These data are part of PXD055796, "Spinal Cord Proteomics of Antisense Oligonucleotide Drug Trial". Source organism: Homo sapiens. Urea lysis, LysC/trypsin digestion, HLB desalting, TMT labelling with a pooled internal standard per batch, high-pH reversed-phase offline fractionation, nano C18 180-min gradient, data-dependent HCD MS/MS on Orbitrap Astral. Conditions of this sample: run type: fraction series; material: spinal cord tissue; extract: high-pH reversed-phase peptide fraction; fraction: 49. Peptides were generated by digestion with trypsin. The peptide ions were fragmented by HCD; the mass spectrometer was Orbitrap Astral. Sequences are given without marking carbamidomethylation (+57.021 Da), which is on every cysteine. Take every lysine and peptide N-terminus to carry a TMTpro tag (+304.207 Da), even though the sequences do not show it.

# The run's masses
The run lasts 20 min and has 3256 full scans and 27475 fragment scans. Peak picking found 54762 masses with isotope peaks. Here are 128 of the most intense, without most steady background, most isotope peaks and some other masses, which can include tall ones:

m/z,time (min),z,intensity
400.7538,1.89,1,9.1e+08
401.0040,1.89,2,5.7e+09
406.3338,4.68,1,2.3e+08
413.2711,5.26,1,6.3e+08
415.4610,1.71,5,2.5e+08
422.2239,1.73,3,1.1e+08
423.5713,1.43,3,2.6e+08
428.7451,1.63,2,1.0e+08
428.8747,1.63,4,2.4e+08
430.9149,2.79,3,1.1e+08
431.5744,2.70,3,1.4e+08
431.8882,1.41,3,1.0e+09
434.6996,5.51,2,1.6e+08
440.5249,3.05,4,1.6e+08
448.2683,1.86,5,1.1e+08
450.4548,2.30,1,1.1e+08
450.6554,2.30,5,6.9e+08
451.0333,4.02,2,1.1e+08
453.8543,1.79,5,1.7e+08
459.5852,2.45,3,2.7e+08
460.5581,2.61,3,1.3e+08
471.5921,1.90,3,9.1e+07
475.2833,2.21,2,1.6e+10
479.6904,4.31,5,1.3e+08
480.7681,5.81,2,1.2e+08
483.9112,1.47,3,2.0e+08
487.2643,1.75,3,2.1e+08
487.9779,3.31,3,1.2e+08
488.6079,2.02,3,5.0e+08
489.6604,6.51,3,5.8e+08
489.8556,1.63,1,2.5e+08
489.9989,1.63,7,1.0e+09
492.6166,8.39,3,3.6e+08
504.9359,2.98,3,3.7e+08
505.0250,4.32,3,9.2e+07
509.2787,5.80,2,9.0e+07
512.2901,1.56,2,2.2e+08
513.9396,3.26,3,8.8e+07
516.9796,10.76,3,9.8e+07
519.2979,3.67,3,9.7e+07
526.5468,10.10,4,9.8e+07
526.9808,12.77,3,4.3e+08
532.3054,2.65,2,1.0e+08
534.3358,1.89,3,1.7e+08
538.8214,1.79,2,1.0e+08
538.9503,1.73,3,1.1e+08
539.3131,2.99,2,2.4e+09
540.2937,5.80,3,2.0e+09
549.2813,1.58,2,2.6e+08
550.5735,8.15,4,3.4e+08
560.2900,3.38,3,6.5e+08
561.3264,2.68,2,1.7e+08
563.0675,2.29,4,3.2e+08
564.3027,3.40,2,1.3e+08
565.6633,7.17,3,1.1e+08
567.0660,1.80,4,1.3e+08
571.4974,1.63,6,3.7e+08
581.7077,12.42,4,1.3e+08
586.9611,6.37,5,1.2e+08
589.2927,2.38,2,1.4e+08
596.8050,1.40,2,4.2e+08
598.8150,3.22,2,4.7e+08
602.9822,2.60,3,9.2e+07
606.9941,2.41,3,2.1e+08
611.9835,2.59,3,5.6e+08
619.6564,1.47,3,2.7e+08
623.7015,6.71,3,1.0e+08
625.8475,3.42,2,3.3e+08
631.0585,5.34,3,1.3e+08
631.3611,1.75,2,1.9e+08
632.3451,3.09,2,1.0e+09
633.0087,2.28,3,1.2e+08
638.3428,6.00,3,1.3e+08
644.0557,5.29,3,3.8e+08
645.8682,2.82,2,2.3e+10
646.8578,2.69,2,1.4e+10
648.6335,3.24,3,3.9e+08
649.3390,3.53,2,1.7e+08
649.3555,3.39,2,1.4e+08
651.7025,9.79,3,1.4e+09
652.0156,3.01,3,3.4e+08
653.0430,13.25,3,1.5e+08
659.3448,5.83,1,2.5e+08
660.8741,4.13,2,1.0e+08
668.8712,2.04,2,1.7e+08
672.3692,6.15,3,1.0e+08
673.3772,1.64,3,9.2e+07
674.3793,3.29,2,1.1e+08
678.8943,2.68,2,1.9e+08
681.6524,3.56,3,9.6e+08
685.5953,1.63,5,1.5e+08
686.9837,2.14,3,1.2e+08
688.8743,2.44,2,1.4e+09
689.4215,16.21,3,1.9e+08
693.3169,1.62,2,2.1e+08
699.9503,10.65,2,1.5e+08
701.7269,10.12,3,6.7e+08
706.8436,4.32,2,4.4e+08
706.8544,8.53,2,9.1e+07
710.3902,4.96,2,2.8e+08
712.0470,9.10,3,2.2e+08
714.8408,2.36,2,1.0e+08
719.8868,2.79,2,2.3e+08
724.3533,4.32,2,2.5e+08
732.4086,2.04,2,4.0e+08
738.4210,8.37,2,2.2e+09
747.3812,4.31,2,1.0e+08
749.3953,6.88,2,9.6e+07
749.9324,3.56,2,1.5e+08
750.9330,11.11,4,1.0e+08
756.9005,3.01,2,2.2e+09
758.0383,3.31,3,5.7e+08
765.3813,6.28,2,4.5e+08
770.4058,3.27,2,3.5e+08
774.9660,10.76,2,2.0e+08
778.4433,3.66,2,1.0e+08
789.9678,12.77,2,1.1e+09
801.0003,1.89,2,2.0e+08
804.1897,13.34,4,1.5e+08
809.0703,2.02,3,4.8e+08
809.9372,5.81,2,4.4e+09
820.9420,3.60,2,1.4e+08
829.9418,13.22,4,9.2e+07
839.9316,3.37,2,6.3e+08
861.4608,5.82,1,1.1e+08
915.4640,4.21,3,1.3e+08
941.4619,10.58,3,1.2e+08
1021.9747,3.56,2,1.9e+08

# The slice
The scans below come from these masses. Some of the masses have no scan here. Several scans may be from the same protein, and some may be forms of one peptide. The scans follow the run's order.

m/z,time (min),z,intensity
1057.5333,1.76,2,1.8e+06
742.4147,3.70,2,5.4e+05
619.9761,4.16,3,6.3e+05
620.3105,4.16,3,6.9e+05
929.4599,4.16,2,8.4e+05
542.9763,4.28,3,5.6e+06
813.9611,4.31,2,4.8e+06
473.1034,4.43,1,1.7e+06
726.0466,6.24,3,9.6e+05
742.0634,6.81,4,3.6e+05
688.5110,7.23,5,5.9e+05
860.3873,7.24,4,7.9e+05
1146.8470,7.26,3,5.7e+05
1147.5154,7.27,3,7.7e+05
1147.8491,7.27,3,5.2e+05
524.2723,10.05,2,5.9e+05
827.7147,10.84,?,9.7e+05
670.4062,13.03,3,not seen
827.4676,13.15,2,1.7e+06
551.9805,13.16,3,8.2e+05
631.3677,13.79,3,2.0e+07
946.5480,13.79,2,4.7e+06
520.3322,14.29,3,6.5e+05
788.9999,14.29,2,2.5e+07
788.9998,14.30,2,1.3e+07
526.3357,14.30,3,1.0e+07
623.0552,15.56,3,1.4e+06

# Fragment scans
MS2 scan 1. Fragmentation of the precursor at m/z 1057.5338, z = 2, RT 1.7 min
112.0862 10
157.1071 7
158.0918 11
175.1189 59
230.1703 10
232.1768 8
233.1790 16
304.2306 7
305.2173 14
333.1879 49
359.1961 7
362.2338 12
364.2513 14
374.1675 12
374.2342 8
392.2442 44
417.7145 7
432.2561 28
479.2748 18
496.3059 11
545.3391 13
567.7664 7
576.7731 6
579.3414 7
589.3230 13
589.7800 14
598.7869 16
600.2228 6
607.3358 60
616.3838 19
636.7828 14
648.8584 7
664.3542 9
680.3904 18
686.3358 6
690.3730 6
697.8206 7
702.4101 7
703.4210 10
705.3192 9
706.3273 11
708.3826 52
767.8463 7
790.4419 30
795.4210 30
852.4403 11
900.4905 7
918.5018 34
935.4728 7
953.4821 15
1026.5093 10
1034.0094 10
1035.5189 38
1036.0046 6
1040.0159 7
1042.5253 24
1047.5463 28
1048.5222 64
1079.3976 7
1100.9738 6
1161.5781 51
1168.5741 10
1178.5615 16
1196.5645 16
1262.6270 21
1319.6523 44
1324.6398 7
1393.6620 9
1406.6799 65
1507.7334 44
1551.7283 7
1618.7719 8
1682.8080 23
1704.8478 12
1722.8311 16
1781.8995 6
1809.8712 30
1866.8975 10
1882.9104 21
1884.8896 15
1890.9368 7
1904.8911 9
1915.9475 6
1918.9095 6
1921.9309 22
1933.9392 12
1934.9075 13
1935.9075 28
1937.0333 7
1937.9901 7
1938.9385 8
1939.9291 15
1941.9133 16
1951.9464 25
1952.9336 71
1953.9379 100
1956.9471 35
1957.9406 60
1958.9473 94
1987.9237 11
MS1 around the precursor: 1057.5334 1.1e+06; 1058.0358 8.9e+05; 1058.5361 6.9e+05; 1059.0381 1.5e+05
First choice: SSQTSGTNEQSSAIVSAR
Confidence: high, 99%
Protein: General vesicular transport factor p115 (USO1, O60763)
Ions assigned: 112.0862 -> imm R-NH3 | 157.1071 -> y1-H2O | 158.0918 -> y1-NH3 | 175.1189 -> y1 | 333.1879 -> y3 | 364.2513 -> a1 | 374.1675 -> QTSG internal | 392.2442 -> b1 | 432.2561 -> y4 | 479.2748 -> b2 | 545.3391 -> y5 | 579.3414 -> a3 | 589.3230 -> b3-H2O | 607.3358 -> b3 | 616.3838 -> y6 | 680.3904 -> a4 | 690.3730 -> b4-H2O | 703.4210 -> y7 | 708.3826 -> b4 | 790.4419 -> y8 | 795.4210 -> b5 | 852.4403 -> b6 | 900.4905 -> y9-H2O | 918.5018 -> y9 | 935.4728 -> b7-H2O | 953.4821 -> b7 | 1047.5463 -> y10 | 1048.5222 -> parent-H2O++ | 1161.5781 -> y11 | 1168.5741 -> a9 | 1178.5615 -> b9-H2O | 1196.5645 -> b9 | 1262.6270 -> y12 | 1319.6523 -> y13 | 1324.6398 -> b10 | 1393.6620 -> b11-H2O | 1406.6799 -> y14 | 1507.7334 -> y15 | 1551.7283 -> b13-H2O | 1618.7719 -> y16-NH3 | 1682.8080 -> b14 | 1704.8478 -> y17-H2O | 1722.8311 -> y17 | 1781.8995 -> b15 | 1921.9309 -> b17-H2O | 1939.9291 -> b17

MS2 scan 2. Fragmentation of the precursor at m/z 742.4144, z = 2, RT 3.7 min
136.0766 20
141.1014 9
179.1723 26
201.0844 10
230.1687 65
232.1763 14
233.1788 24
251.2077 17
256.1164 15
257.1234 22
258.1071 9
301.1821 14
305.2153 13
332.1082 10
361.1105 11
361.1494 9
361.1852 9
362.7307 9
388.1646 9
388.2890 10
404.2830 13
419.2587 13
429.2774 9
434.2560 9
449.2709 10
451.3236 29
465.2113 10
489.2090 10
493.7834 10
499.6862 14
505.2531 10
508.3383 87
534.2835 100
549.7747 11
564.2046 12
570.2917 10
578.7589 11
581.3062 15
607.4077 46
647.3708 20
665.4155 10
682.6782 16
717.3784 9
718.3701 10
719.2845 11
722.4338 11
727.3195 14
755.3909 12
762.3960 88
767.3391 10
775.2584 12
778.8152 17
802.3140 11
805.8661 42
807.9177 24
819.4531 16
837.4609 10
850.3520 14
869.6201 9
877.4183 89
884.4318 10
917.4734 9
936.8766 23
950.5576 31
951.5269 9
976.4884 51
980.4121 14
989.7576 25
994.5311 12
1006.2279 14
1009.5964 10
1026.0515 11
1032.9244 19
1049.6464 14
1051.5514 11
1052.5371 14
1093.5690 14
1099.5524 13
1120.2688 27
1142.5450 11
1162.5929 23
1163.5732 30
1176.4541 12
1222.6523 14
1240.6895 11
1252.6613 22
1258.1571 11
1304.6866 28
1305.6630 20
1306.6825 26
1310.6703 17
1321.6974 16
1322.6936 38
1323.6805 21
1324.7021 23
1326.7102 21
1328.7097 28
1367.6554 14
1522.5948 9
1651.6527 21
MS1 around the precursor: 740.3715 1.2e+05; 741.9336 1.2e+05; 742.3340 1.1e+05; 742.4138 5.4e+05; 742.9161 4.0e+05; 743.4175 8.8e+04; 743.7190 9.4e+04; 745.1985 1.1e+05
First choice: NDLDDVGK
Confidence: high, 99%
Protein: Alanine--tRNA ligase, cytoplasmic (AARS1, P49588)
Ions assigned: 305.2153 -> cleaved tag | 419.2587 -> b1 | 451.3236 -> y1 | 508.3383 -> y2 | 534.2835 -> b2 | 607.4077 -> y3 | 647.3708 -> b3 | 722.4338 -> y4 | 762.3960 -> b4 | 819.4531 -> y5-H2O | 837.4609 -> y5 | 877.4183 -> b5 | 950.5576 -> y6 | 976.4884 -> b6

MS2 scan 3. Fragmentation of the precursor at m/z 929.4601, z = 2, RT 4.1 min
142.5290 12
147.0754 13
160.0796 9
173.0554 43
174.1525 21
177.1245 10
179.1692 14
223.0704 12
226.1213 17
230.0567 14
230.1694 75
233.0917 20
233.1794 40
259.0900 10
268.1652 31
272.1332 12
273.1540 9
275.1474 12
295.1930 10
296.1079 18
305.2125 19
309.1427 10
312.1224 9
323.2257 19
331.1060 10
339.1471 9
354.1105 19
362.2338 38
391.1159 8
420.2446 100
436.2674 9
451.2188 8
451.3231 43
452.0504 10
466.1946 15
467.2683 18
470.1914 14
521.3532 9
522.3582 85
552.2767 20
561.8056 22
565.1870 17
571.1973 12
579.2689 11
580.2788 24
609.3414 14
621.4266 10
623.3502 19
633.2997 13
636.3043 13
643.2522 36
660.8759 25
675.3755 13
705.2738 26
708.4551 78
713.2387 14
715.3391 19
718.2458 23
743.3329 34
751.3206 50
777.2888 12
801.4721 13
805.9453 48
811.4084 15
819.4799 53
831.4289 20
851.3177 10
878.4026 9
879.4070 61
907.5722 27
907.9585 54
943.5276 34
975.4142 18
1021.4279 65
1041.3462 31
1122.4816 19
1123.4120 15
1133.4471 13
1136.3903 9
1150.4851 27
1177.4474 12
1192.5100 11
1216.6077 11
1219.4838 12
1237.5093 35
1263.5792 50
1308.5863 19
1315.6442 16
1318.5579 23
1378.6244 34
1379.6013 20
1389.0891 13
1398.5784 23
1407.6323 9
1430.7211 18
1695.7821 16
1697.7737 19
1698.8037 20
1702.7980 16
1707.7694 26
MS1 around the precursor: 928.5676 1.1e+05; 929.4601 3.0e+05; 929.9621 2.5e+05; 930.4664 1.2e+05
First choice: DCYYDESVAK
Confidence: high, 99%
Protein: Laminin subunit alpha-1 (LAMA1, P25391)
Ions assigned: 420.2446 -> b1 | 451.3231 -> y1 | 522.3582 -> y2 | 552.2767 -> a2 | 580.2788 -> b2 | 621.4266 -> y3 | 708.4551 -> y4 | 715.3391 -> a3 | 743.3329 -> b3 | 819.4799 -> y5-H2O | 1021.4279 -> b5 | 1122.4816 -> a6 | 1150.4851 -> b6 | 1219.4838 -> b7-H2O | 1237.5093 -> b7 | 1318.5579 -> b8-H2O | 1407.6323 -> b9

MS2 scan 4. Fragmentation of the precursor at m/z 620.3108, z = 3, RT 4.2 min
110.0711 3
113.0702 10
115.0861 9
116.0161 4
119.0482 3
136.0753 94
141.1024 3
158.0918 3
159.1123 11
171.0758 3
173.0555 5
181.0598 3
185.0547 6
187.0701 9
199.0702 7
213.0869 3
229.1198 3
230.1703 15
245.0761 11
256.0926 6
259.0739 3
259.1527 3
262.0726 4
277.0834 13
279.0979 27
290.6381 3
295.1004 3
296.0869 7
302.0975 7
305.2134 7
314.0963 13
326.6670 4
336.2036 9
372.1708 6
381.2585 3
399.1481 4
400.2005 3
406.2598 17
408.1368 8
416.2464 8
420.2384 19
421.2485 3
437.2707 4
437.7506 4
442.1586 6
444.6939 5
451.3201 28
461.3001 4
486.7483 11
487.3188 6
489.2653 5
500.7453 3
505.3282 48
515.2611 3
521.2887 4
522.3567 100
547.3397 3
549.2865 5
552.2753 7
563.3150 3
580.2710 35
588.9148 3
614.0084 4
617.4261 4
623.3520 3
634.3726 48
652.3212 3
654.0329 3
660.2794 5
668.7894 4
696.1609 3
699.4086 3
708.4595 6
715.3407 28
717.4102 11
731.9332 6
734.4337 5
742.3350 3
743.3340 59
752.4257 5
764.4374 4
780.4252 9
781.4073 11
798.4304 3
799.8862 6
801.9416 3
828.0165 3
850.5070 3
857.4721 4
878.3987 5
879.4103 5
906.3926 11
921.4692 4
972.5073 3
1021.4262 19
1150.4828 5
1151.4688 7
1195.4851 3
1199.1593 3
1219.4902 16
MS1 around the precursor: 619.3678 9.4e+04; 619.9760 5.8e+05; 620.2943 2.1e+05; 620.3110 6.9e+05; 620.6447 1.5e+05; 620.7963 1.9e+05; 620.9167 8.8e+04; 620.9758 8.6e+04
First choice: DCYYDESVAK via the M+1 peak
Confidence: high, 99%
Protein: Laminin subunit alpha-1 (LAMA1, P25391)
Ions assigned: 136.0753 -> imm Y | 245.0761 -> DE internal | 279.0979 -> YD internal | 305.2134 -> cleaved tag | 408.1368 -> YDE internal | 420.2384 -> b1 | 442.1586 -> YYD internal | 451.3201 -> y1 | 505.3282 -> y2-NH3 | 522.3567 -> y2 | 552.2753 -> a2 | 580.2710 -> b2 | 708.4595 -> y4 | 715.3407 -> a3 | 743.3340 -> b3 | 878.3987 -> a4 | 906.3926 -> b4 | 1021.4262 -> b5 | 1219.4902 -> b7-H2O

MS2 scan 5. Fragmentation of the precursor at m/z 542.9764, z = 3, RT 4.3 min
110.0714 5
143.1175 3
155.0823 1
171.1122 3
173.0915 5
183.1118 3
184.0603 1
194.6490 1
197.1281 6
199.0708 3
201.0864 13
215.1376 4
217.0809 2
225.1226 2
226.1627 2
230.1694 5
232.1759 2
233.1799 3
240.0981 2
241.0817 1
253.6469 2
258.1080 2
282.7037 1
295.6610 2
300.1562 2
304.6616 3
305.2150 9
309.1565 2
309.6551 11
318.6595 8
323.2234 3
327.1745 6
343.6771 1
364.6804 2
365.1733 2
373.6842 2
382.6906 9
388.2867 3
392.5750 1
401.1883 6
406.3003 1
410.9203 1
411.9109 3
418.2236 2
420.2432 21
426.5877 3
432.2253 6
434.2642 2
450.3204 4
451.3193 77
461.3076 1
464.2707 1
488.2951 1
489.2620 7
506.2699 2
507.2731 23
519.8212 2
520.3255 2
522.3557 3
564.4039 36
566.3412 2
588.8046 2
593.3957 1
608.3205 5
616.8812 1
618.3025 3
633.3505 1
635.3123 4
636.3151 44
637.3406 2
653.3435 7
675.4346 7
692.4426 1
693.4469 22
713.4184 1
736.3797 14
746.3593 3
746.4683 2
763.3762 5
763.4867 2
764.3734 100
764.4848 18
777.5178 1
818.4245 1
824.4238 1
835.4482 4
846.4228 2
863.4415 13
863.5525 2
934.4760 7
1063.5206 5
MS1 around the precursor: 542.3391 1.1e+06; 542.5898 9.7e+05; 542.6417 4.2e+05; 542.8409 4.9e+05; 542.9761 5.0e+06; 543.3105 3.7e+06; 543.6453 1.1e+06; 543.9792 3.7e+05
First choice: DSEQVAELK
Confidence: high, 99%
Protein: General vesicular transport factor p115 (USO1, O60763)
Ions assigned: 143.1175 -> VA-CO internal | 171.1122 -> VA internal | 173.0915 -> AE-CO internal | 199.0708 -> SE-H2O internal | 201.0864 -> AE internal | 217.0809 -> SE internal | 226.1627 -> y1++ | 240.0981 -> EQ-H2O internal | 258.1080 -> EQ internal | 282.7037 -> y2++ | 300.1562 -> VAE internal | 305.2150 -> cleaved tag | 420.2432 -> b1 | 451.3193 -> y1 | 489.2620 -> b2-H2O | 507.2731 -> b2 | 564.4039 -> y2 | 608.3205 -> a3 | 618.3025 -> b3-H2O | 636.3151 -> b3 | 675.4346 -> y3-H2O | 693.4469 -> y3 | 736.3797 -> a4 | 746.3593 -> b4-H2O | 746.4683 -> y4-H2O | 764.3734 -> b4 | 764.4848 -> y4 | 835.4482 -> a5 | 846.4228 -> b5-NH3 | 863.4415 -> b5 | 863.5525 -> y5 | 934.4760 -> b6 | 1063.5206 -> b7

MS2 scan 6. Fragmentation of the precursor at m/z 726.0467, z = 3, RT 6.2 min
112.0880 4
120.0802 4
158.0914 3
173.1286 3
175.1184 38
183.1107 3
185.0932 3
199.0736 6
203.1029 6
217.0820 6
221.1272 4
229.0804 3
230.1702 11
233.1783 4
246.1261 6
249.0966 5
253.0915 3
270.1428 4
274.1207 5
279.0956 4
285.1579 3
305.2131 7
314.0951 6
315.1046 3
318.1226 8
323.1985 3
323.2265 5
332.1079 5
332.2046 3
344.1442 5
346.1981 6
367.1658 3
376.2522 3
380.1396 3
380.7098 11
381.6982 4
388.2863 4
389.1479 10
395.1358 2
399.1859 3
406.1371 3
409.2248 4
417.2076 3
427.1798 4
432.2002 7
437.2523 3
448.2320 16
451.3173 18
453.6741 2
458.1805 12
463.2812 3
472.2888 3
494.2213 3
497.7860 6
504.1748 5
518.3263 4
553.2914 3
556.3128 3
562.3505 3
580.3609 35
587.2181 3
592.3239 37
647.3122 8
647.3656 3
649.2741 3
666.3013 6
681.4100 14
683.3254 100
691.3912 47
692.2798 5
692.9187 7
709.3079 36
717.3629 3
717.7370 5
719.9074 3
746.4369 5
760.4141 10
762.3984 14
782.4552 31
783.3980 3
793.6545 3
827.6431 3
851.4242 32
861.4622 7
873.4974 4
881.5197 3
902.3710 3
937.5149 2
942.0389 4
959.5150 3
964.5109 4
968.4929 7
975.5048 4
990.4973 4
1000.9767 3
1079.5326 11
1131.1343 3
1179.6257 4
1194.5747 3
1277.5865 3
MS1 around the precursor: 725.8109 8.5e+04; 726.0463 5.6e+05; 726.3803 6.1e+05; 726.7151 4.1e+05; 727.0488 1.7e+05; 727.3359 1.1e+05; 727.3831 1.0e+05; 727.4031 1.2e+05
First choice: ASEVCLDDTVTTEK
Confidence: high, 99%
Protein: Nischarin (NISCH, Q9Y2I1)
Ions assigned: 305.2131 -> cleaved tag | 314.0951 -> DDT-H2O internal | 332.1079 -> DDT internal | 332.2046 -> y3-H2O++ | 344.1442 -> LDD internal | 376.2522 -> b1 | 389.1479 -> EVC internal | 451.3173 -> y1 | 463.2812 -> b2 | 504.1748 -> CLDD internal | 562.3505 -> y2-H2O | 580.3609 -> y2 | 592.3239 -> b3 | 681.4100 -> y3 | 691.3912 -> b4 | 782.4552 -> y4 | 851.4242 -> b5 | 881.5197 -> y5 | 964.5109 -> b6 | 1079.5326 -> b7 | 1194.5747 -> b8 | 1277.5865 -> b9-H2O

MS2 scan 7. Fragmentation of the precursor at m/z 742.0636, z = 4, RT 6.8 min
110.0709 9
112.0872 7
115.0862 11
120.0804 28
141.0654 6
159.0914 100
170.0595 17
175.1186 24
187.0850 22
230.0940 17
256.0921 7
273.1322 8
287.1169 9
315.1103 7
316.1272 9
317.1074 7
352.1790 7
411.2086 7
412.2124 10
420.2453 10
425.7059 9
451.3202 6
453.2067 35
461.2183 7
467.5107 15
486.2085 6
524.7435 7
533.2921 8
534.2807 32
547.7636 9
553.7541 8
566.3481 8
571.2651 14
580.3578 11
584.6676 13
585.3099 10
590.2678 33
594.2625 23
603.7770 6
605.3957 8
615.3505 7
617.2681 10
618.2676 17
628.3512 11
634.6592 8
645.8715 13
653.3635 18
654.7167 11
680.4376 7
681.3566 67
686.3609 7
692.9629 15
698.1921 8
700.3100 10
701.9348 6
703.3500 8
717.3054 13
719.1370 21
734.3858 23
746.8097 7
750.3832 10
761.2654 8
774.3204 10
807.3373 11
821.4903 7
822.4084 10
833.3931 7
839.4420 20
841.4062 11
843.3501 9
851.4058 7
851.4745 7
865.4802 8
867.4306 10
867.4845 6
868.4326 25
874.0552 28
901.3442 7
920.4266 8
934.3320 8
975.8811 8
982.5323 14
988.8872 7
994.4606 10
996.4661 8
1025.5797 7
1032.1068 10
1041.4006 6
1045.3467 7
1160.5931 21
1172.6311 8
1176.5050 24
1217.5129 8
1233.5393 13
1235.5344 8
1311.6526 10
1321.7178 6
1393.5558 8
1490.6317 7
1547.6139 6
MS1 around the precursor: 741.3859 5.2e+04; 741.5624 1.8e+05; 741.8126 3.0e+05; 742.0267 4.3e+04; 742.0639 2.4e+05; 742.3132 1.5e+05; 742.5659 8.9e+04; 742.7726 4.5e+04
First choice: DNFWEM[+15.9949]GDTGPCGPCSEIHYDR via the M+2 peak
Confidence: high, 98%
Protein: Alanine--tRNA ligase, cytoplasmic (AARS1, P49588)
Ions assigned: 110.0709 -> imm H | 112.0872 -> imm R-NH3 | 120.0804 -> imm F | 159.0914 -> imm W | 175.1186 -> y1 | 315.1103 -> GPC internal | 352.1790 -> y5++ | 420.2453 -> b1 | 453.2067 -> y3 | 534.2807 -> b2 | 590.2678 -> y4 | 617.2681 -> y10++ | 653.3635 -> a3 | 681.3566 -> b3 | 703.3500 -> y5 | 774.3204 -> y13++ | 867.4306 -> b4 | 868.4326 -> b4 iso1 | 975.8811 -> y17-NH3++ | 996.4661 -> b5 | 1176.5050 -> y9 | 1233.5393 -> y10 | 1393.5558 -> y11 | 1490.6317 -> y12 | 1547.6139 -> y13

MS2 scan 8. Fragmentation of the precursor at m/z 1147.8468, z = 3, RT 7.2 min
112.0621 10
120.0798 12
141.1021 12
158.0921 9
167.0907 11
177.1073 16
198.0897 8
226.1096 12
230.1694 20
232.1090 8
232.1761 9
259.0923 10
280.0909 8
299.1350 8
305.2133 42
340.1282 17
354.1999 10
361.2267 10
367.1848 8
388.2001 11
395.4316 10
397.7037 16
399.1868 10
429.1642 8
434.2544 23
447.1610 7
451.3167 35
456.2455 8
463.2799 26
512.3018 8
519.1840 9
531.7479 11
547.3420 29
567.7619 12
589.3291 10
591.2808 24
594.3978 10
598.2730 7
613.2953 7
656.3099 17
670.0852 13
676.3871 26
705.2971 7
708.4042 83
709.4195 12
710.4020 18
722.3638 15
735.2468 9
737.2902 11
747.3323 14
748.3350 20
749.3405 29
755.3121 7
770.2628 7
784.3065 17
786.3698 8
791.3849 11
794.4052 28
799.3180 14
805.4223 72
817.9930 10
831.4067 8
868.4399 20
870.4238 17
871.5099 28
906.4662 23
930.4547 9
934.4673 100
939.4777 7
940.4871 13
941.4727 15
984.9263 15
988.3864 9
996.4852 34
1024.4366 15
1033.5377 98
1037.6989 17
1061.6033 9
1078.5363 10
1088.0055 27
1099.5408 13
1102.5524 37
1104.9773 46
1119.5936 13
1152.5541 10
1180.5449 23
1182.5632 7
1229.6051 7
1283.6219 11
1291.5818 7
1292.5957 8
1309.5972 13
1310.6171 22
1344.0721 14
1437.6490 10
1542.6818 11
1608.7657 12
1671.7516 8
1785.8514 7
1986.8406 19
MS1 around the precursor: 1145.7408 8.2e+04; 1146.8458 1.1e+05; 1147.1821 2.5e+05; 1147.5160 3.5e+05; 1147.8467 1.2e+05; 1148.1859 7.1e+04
First choice: GTSGDACNLEQGLCGCVEETGACPCK via the M+3 peak
Confidence: low, 60%
Other possibilities: GTSGDACNLEQ[+0.9840]GLCGCVEETGACPCK via the M+2 peak (very low, 30%)
The extra dalton could be deamidation or an isotope peak.
Protein: Laminin subunit alpha-1 (LAMA1, P25391)
Ions assigned, assuming the first: 305.2133 -> cleaved tag | 451.3167 -> y1 | 463.2799 -> b2 | 589.3291 -> b4-H2O | 708.4042 -> y3 | 722.3638 -> b5 | 868.4399 -> y4 | 939.4777 -> y5 | 940.4871 -> y5 iso1 | 996.4852 -> y6 | 1152.5541 -> a9 | 1180.5449 -> b9 | 1291.5818 -> b10-H2O | 1292.5957 -> b10-NH3 | 1309.5972 -> b10 | 1437.6490 -> b11 | 1671.7516 -> y12

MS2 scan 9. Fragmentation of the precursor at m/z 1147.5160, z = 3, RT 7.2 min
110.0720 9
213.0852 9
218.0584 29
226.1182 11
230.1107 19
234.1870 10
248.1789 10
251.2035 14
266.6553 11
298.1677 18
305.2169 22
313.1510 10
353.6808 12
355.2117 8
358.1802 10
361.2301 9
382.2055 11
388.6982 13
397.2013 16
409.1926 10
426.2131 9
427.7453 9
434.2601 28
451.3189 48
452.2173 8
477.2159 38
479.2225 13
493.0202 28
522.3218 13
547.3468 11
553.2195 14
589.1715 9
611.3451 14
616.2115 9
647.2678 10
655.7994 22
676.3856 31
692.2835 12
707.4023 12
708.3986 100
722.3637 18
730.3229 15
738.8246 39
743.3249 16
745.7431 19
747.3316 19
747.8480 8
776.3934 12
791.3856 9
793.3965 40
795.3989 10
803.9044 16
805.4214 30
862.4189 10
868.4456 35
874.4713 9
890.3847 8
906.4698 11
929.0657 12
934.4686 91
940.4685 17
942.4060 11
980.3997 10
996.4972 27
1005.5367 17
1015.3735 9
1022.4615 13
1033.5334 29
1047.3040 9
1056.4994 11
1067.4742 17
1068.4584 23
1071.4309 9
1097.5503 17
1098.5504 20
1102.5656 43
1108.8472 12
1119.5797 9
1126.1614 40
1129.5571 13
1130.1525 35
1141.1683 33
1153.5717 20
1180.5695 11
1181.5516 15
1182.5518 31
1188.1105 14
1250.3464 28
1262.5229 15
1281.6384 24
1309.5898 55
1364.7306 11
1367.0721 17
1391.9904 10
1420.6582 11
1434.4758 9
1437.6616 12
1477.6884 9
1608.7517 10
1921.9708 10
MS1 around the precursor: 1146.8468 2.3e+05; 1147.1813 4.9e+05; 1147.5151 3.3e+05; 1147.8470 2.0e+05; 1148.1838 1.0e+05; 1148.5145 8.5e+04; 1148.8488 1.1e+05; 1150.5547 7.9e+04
First choice: GTSGDACNLEQGLCGCVEETGACPCK via the M+2 peak
Confidence: fairly high, 90%
Protein: Laminin subunit alpha-1 (LAMA1, P25391)
Ions assigned: 305.2169 -> cleaved tag | 426.2131 -> y4-NH3++ | 451.3189 -> y1 | 522.3218 -> a3 | 611.3451 -> y2 | 708.3986 -> y3 | 722.3637 -> b5 | 793.3965 -> b6 | 868.4456 -> y4 | 996.4972 -> y6 | 1067.4742 -> b8 | 1097.5503 -> y7 | 1098.5504 -> y7 iso1 | 1141.1683 -> parent-NH3+++ | 1180.5695 -> b9 | 1309.5898 -> b10 | 1420.6582 -> b11-NH3 | 1437.6616 -> b11

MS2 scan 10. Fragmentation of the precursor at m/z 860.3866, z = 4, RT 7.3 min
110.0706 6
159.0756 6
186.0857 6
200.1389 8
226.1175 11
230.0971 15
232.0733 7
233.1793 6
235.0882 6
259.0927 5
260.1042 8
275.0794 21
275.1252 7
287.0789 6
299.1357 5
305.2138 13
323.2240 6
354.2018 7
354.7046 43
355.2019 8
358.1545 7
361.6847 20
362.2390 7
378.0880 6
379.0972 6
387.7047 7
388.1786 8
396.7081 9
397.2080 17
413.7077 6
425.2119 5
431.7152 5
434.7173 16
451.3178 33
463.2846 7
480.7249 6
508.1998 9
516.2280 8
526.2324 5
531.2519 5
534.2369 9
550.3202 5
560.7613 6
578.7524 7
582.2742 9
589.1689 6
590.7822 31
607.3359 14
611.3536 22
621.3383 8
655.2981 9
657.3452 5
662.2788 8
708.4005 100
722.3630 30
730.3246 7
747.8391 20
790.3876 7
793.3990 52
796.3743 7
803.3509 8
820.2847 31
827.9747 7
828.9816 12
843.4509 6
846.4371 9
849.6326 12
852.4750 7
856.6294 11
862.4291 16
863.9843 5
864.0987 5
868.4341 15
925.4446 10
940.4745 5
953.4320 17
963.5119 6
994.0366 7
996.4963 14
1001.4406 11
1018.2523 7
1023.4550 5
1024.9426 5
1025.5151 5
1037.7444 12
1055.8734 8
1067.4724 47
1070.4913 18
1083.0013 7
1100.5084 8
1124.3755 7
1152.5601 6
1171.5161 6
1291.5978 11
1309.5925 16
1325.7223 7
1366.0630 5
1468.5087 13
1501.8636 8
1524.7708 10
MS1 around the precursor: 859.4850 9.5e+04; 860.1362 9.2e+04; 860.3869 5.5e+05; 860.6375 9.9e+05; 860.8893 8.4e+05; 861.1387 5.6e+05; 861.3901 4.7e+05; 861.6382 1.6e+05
First choice: GTSGDACNLEQGLCGCVEETGACPCK
Confidence: high, 99%
Protein: Laminin subunit alpha-1 (LAMA1, P25391)
Ions assigned: 305.2138 -> cleaved tag | 354.7046 -> y3++ | 362.2390 -> b1 | 378.0880 -> CGC internal | 434.7173 -> y4++ | 451.3178 -> y1 | 463.2846 -> b2 | 550.3202 -> b3 | 607.3359 -> b4 | 611.3536 -> y2 | 708.4005 -> y3 | 722.3630 -> b5 | 793.3990 -> b6 | 868.4341 -> y4 | 953.4320 -> b7 | 996.4963 -> y6 | 1001.4406 -> y15++ | 1067.4724 -> b8 | 1291.5978 -> b10-H2O | 1309.5925 -> b10

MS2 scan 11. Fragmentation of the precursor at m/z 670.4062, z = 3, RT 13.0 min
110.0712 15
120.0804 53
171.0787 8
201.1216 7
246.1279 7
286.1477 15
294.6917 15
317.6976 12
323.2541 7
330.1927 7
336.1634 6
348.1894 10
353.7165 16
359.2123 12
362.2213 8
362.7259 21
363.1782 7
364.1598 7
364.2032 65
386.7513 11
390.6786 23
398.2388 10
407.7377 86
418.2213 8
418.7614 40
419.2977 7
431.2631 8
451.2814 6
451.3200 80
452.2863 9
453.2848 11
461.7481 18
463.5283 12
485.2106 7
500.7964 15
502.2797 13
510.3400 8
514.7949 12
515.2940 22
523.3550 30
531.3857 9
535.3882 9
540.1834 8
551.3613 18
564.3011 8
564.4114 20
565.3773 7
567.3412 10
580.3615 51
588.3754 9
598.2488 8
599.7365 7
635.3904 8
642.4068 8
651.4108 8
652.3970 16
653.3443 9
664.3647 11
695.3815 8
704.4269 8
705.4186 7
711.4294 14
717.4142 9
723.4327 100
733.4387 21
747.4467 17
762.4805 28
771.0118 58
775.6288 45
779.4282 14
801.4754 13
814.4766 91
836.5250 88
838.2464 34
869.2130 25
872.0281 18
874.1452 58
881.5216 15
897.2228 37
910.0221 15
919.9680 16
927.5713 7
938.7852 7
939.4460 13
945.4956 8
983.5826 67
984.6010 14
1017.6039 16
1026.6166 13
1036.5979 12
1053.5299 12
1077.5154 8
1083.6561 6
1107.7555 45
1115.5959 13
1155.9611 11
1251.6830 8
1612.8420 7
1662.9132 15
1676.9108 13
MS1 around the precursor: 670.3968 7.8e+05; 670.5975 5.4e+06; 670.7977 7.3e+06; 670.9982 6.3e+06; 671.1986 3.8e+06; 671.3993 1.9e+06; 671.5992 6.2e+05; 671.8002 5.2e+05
First choice: FVTAIFVLPHEK
Confidence: high, 99%
Protein: Nischarin (NISCH, Q9Y2I1)
Ions assigned: 110.0712 -> imm H | 120.0804 -> imm F | 359.2123 -> y3++ | 364.1598 -> PHE internal | 407.7377 -> y4++ | 431.2631 -> AIFV internal | 451.3200 -> y1 | 452.2863 -> b1 | 523.3550 -> a2 | 551.3613 -> b2 | 580.3615 -> y2 | 635.3904 -> y8-NH3++ | 652.3970 -> b3 | 705.4186 -> b4-H2O | 717.4142 -> y3 | 723.4327 -> b4 | 814.4766 -> y4 | 836.5250 -> b5 | 927.5713 -> y5 | 983.5826 -> b6 | 1026.6166 -> y6

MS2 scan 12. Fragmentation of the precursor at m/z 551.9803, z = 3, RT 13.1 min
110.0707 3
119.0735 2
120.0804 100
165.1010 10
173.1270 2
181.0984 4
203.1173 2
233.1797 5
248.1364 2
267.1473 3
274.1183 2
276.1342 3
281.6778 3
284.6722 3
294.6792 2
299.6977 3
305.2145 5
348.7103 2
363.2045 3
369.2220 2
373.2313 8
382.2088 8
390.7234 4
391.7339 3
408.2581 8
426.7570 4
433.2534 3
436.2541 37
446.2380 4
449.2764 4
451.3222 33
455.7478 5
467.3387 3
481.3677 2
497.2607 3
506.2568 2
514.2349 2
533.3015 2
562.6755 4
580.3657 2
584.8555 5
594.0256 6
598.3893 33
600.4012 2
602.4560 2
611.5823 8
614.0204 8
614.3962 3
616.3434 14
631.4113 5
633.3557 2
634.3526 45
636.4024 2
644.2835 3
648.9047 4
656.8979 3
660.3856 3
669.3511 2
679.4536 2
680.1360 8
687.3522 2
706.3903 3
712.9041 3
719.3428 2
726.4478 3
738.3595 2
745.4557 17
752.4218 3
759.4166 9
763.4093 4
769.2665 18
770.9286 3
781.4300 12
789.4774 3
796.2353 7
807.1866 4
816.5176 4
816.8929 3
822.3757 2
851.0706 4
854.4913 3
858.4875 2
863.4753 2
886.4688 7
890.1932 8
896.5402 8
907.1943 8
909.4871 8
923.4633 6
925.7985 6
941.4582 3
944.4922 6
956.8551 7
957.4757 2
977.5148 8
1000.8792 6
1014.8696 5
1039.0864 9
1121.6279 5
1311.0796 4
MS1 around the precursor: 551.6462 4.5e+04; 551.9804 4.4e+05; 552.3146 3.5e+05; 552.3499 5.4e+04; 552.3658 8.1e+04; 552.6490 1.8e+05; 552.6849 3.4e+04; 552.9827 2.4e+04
First choice: MPTFQFFK
Confidence: high, 99%
Protein: Thioredoxin (TXN, P10599)
Ions assigned: 120.0804 -> imm F | 276.1342 -> FQ internal | 299.6977 -> y2++ | 305.2145 -> cleaved tag | 373.2313 -> y3++ | 408.2581 -> a1 | 436.2541 -> b1 | 451.3222 -> y1 | 533.3015 -> b2 | 598.3893 -> y2 | 616.3434 -> b3-H2O | 634.3526 -> b3 | 745.4557 -> y3 | 763.4093 -> b4-H2O | 781.4300 -> b4 | 909.4871 -> b5 | 1121.6279 -> y6

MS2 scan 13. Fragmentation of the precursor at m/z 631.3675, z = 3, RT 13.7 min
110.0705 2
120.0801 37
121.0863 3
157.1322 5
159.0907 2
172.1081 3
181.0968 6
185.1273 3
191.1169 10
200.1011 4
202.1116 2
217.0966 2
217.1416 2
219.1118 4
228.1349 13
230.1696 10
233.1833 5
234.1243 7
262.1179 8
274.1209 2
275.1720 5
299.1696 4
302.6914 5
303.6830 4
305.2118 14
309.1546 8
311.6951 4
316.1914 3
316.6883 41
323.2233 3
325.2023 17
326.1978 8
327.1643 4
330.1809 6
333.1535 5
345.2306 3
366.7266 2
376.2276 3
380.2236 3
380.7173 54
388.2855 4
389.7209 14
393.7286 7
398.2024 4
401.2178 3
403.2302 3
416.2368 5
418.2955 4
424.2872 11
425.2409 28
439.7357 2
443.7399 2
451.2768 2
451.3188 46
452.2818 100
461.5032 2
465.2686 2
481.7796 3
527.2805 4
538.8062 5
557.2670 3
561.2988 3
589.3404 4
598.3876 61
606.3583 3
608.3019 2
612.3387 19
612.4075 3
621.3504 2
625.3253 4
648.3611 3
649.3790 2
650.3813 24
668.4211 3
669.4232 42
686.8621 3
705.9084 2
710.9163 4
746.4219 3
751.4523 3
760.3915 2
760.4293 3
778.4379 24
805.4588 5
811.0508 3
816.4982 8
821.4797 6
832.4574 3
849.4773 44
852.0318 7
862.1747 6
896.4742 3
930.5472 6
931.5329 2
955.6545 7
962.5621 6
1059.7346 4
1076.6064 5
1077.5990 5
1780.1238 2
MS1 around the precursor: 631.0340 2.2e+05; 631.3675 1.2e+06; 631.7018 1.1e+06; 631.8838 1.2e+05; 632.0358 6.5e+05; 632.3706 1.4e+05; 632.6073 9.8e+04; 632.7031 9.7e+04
First choice: FPTQALNFAFK
Confidence: high, 99%
Protein: ADP/ATP translocase 2 (SLC25A5, P05141) (or a close relative)
Ions assigned: 120.0801 -> imm F | 157.1322 -> AL-CO internal | 172.1081 -> QA-CO internal | 185.1273 -> AL internal | 191.1169 -> FA-CO internal | 200.1011 -> QA internal | 219.1118 -> FA internal | 228.1349 -> LN internal | 234.1243 -> NF-CO internal | 262.1179 -> NF internal | 299.1696 -> ALN internal | 305.2118 -> cleaved tag | 309.1546 -> PTQ-H2O internal | 327.1643 -> PTQ internal | 333.1535 -> NFA internal | 398.2024 -> PTQA internal | 424.2872 -> a1 | 451.3188 -> y1 | 452.2818 -> b1 | 598.3876 -> y2 | 625.3253 -> PTQALN internal | 650.3813 -> b3 | 669.4232 -> y3 | 760.4293 -> b4-H2O | 778.4379 -> b4 | 816.4982 -> y4 | 821.4797 -> a5 | 832.4574 -> b5-NH3 | 849.4773 -> b5 | 962.5621 -> b6 | 1076.6064 -> b7

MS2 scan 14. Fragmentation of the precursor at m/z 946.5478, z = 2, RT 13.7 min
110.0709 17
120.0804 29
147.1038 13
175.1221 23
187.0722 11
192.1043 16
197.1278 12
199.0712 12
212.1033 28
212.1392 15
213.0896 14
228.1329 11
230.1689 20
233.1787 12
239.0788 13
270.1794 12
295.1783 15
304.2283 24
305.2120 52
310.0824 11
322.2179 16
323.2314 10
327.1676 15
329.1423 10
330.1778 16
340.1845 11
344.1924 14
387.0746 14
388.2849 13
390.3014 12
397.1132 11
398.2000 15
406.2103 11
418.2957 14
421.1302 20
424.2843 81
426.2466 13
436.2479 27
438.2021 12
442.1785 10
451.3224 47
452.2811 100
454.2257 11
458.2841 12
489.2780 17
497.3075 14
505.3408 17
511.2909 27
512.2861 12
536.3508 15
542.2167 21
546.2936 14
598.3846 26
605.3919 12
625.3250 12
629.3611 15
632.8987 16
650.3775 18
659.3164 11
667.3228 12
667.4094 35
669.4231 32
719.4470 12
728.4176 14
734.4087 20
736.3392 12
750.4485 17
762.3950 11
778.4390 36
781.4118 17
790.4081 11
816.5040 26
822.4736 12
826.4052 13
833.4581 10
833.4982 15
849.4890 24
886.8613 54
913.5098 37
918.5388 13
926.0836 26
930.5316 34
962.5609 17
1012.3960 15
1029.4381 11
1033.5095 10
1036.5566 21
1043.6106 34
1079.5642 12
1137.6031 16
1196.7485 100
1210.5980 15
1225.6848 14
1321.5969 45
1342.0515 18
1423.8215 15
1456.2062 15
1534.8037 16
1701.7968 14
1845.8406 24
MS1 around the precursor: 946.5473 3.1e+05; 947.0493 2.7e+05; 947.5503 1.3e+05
Same neutral mass as scan 13, in a different charge state and at about the same time. Recurring here: scan 13's b3, b4, b5, b6, y1, y2, y3 and y4.
First choice: FPTQALNFAFK
Confidence: high, 99%
Protein: ADP/ATP translocase 2 (SLC25A5, P05141) (or a close relative)
Ions assigned: 120.0804 -> imm F | 305.2120 -> cleaved tag | 327.1676 -> PTQ internal | 398.2000 -> PTQA internal | 424.2843 -> a1 | 451.3224 -> y1 | 452.2811 -> b1 | 598.3846 -> y2 | 625.3250 -> PTQALN internal | 650.3775 -> b3 | 669.4231 -> y3 | 750.4485 -> a4 | 778.4390 -> b4 | 816.5040 -> y4 | 849.4890 -> b5 | 913.5098 -> y5-NH3 | 930.5316 -> y5 | 962.5609 -> b6 | 1043.6106 -> y6 | 1225.6848 -> y8-NH3

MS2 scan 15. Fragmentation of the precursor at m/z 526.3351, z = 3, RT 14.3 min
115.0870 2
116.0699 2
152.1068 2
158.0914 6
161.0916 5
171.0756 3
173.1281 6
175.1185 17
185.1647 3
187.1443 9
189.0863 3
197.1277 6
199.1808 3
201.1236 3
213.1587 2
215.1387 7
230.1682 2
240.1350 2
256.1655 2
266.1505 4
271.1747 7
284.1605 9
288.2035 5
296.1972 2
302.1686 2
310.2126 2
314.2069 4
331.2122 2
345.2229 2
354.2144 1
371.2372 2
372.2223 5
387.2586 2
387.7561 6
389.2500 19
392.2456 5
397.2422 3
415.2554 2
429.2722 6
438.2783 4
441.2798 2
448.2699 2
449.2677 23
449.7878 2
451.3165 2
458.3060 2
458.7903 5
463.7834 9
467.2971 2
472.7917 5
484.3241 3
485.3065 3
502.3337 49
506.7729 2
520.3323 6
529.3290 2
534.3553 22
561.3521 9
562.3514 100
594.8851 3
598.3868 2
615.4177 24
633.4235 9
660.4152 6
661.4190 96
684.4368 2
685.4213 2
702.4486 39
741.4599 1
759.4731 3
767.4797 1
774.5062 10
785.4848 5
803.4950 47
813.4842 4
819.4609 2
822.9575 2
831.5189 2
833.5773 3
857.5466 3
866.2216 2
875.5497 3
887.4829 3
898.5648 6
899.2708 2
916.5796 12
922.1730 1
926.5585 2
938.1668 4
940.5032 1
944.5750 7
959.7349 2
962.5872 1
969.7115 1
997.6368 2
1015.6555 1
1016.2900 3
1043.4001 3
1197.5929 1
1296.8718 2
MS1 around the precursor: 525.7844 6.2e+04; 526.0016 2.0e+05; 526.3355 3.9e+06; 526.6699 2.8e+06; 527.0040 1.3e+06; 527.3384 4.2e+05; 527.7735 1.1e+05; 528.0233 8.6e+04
First choice: SGLVLTSILTLR
Confidence: high, 99%
Protein: Myelin-associated glycoprotein (MAG, P20916)
Ions assigned: 158.0914 -> y1-NH3 | 161.0916 -> TS-CO internal | 171.0756 -> TS-H2O internal | 173.1281 -> SI-CO internal | 175.1185 -> y1 | 185.1647 -> LV-CO internal | 187.1443 -> LT-CO internal | 189.0863 -> TS internal | 197.1277 -> LT-H2O internal | 201.1236 -> SI internal | 213.1587 -> LV internal | 215.1387 -> LT internal | 271.1747 -> y2-NH3 | 284.1605 -> LTS-H2O internal | 288.2035 -> y2 | 296.1972 -> VLT-H2O internal | 302.1686 -> LTS internal | 314.2069 -> VLT internal | 371.2372 -> y3-H2O | 372.2223 -> y3-NH3 | 389.2500 -> y3 | 392.2456 -> b1 | 415.2554 -> LTSI internal | 449.2677 -> b2 | 449.7878 -> y8-H2O++ | 458.7903 -> y8++ | 484.3241 -> y4-H2O | 485.3065 -> y4-NH3 | 502.3337 -> y4 | 520.3323 -> parent-H2O+++ | 534.3553 -> a3 | 562.3514 -> b3 | 598.3868 -> y5-NH3 | 615.4177 -> y5 | 633.4235 -> a4 | 661.4190 -> b4 | 684.4368 -> y6-H2O | 685.4213 -> y6-NH3 | 702.4486 -> y6 | 774.5062 -> b5 | 785.4848 -> y7-H2O | 803.4950 -> y7 | 857.5466 -> b6-H2O | 875.5497 -> b6 | 898.5648 -> y8-H2O | 916.5796 -> y8 | 944.5750 -> b7-H2O | 962.5872 -> b7 | 997.6368 -> y9-H2O | 1015.6555 -> y9

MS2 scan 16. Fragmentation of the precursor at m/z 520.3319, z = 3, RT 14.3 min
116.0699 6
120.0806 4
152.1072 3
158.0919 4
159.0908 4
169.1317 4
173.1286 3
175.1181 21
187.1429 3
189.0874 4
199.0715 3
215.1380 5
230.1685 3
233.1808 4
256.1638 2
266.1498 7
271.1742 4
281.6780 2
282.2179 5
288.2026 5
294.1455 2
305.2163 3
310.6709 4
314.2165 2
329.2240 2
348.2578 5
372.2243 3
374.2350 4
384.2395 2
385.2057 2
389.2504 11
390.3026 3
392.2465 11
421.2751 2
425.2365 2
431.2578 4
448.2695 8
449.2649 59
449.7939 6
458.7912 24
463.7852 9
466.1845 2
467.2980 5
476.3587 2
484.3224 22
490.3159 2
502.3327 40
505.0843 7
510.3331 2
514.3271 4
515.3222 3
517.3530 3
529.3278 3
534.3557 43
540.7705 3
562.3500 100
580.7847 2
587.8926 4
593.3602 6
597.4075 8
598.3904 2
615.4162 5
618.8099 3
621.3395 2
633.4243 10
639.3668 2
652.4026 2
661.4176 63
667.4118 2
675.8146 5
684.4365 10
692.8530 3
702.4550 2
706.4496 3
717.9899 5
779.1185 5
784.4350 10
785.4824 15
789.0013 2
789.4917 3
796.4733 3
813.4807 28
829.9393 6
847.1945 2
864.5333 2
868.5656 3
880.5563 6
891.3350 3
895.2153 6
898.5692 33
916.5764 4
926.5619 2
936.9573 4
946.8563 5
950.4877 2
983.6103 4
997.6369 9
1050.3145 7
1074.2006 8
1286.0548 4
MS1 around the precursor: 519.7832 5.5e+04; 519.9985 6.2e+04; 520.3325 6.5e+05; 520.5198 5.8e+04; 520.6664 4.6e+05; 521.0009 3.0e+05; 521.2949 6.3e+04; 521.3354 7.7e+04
First choice: unassigned

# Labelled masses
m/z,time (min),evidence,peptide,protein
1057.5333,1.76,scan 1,SSQTSGTNEQSSAIVSAR,USO1
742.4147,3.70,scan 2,NDLDDVGK,AARS1
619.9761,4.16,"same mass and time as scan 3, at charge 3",DCYYDESVAK,LAMA1
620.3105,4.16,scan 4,DCYYDESVAK via the M+1 peak,LAMA1
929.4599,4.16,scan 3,DCYYDESVAK,LAMA1
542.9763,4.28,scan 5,DSEQVAELK,USO1
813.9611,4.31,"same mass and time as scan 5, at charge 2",DSEQVAELK,USO1
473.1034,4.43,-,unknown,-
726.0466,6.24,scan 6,ASEVCLDDTVTTEK,NISCH
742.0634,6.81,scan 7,DNFWEM[+15.9949]GDTGPCGPCSEIHYDR via the M+2 peak,AARS1
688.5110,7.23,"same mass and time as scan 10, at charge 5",GTSGDACNLEQGLCGCVEETGACPCK,LAMA1
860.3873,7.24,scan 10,GTSGDACNLEQGLCGCVEETGACPCK,LAMA1
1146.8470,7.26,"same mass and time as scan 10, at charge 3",GTSGDACNLEQGLCGCVEETGACPCK,LAMA1
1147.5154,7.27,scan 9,GTSGDACNLEQGLCGCVEETGACPCK via the M+2 peak,LAMA1
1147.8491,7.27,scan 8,GTSGDACNLEQGLCGCVEETGACPCK via the M+3 peak (uncertain),LAMA1
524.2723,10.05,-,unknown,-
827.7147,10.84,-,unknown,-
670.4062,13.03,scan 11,FVTAIFVLPHEK,NISCH
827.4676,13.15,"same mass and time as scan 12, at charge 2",MPTFQFFK,TXN
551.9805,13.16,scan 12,MPTFQFFK,TXN
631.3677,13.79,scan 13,FPTQALNFAFK,SLC25A5 (or a close relative)
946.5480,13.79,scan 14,FPTQALNFAFK,SLC25A5 (or a close relative)
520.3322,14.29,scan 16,unknown,-
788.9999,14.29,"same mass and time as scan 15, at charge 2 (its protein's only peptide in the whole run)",SGLVLTSILTLR,MAG (rests on one peptide)
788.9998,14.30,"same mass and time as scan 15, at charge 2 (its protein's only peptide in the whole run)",SGLVLTSILTLR,MAG (rests on one peptide)
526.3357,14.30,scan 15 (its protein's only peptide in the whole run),SGLVLTSILTLR,MAG (rests on one peptide)
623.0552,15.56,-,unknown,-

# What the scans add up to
- Scans 1 and 5: 2 peptides of General vesicular transport factor p115 (USO1, O60763). These scans cover residues 765-791 of its 962 residues.
- Scans 2 and 7: 2 peptides of Alanine--tRNA ligase, cytoplasmic (AARS1, P49588). These scans cover residues 83-90 and 173-194 of its 968 residues.
- Scans 3, 4, 8, 9 and 10: 2 peptides of Laminin subunit alpha-1 (LAMA1, P25391). These scans cover residues 335-344 and 1096-1121 of its 3075 residues.
- Scans 6 and 11: 2 peptides of Nischarin (NISCH, Q9Y2I1). These scans cover residues 432-445 and 980-991 of its 1504 residues.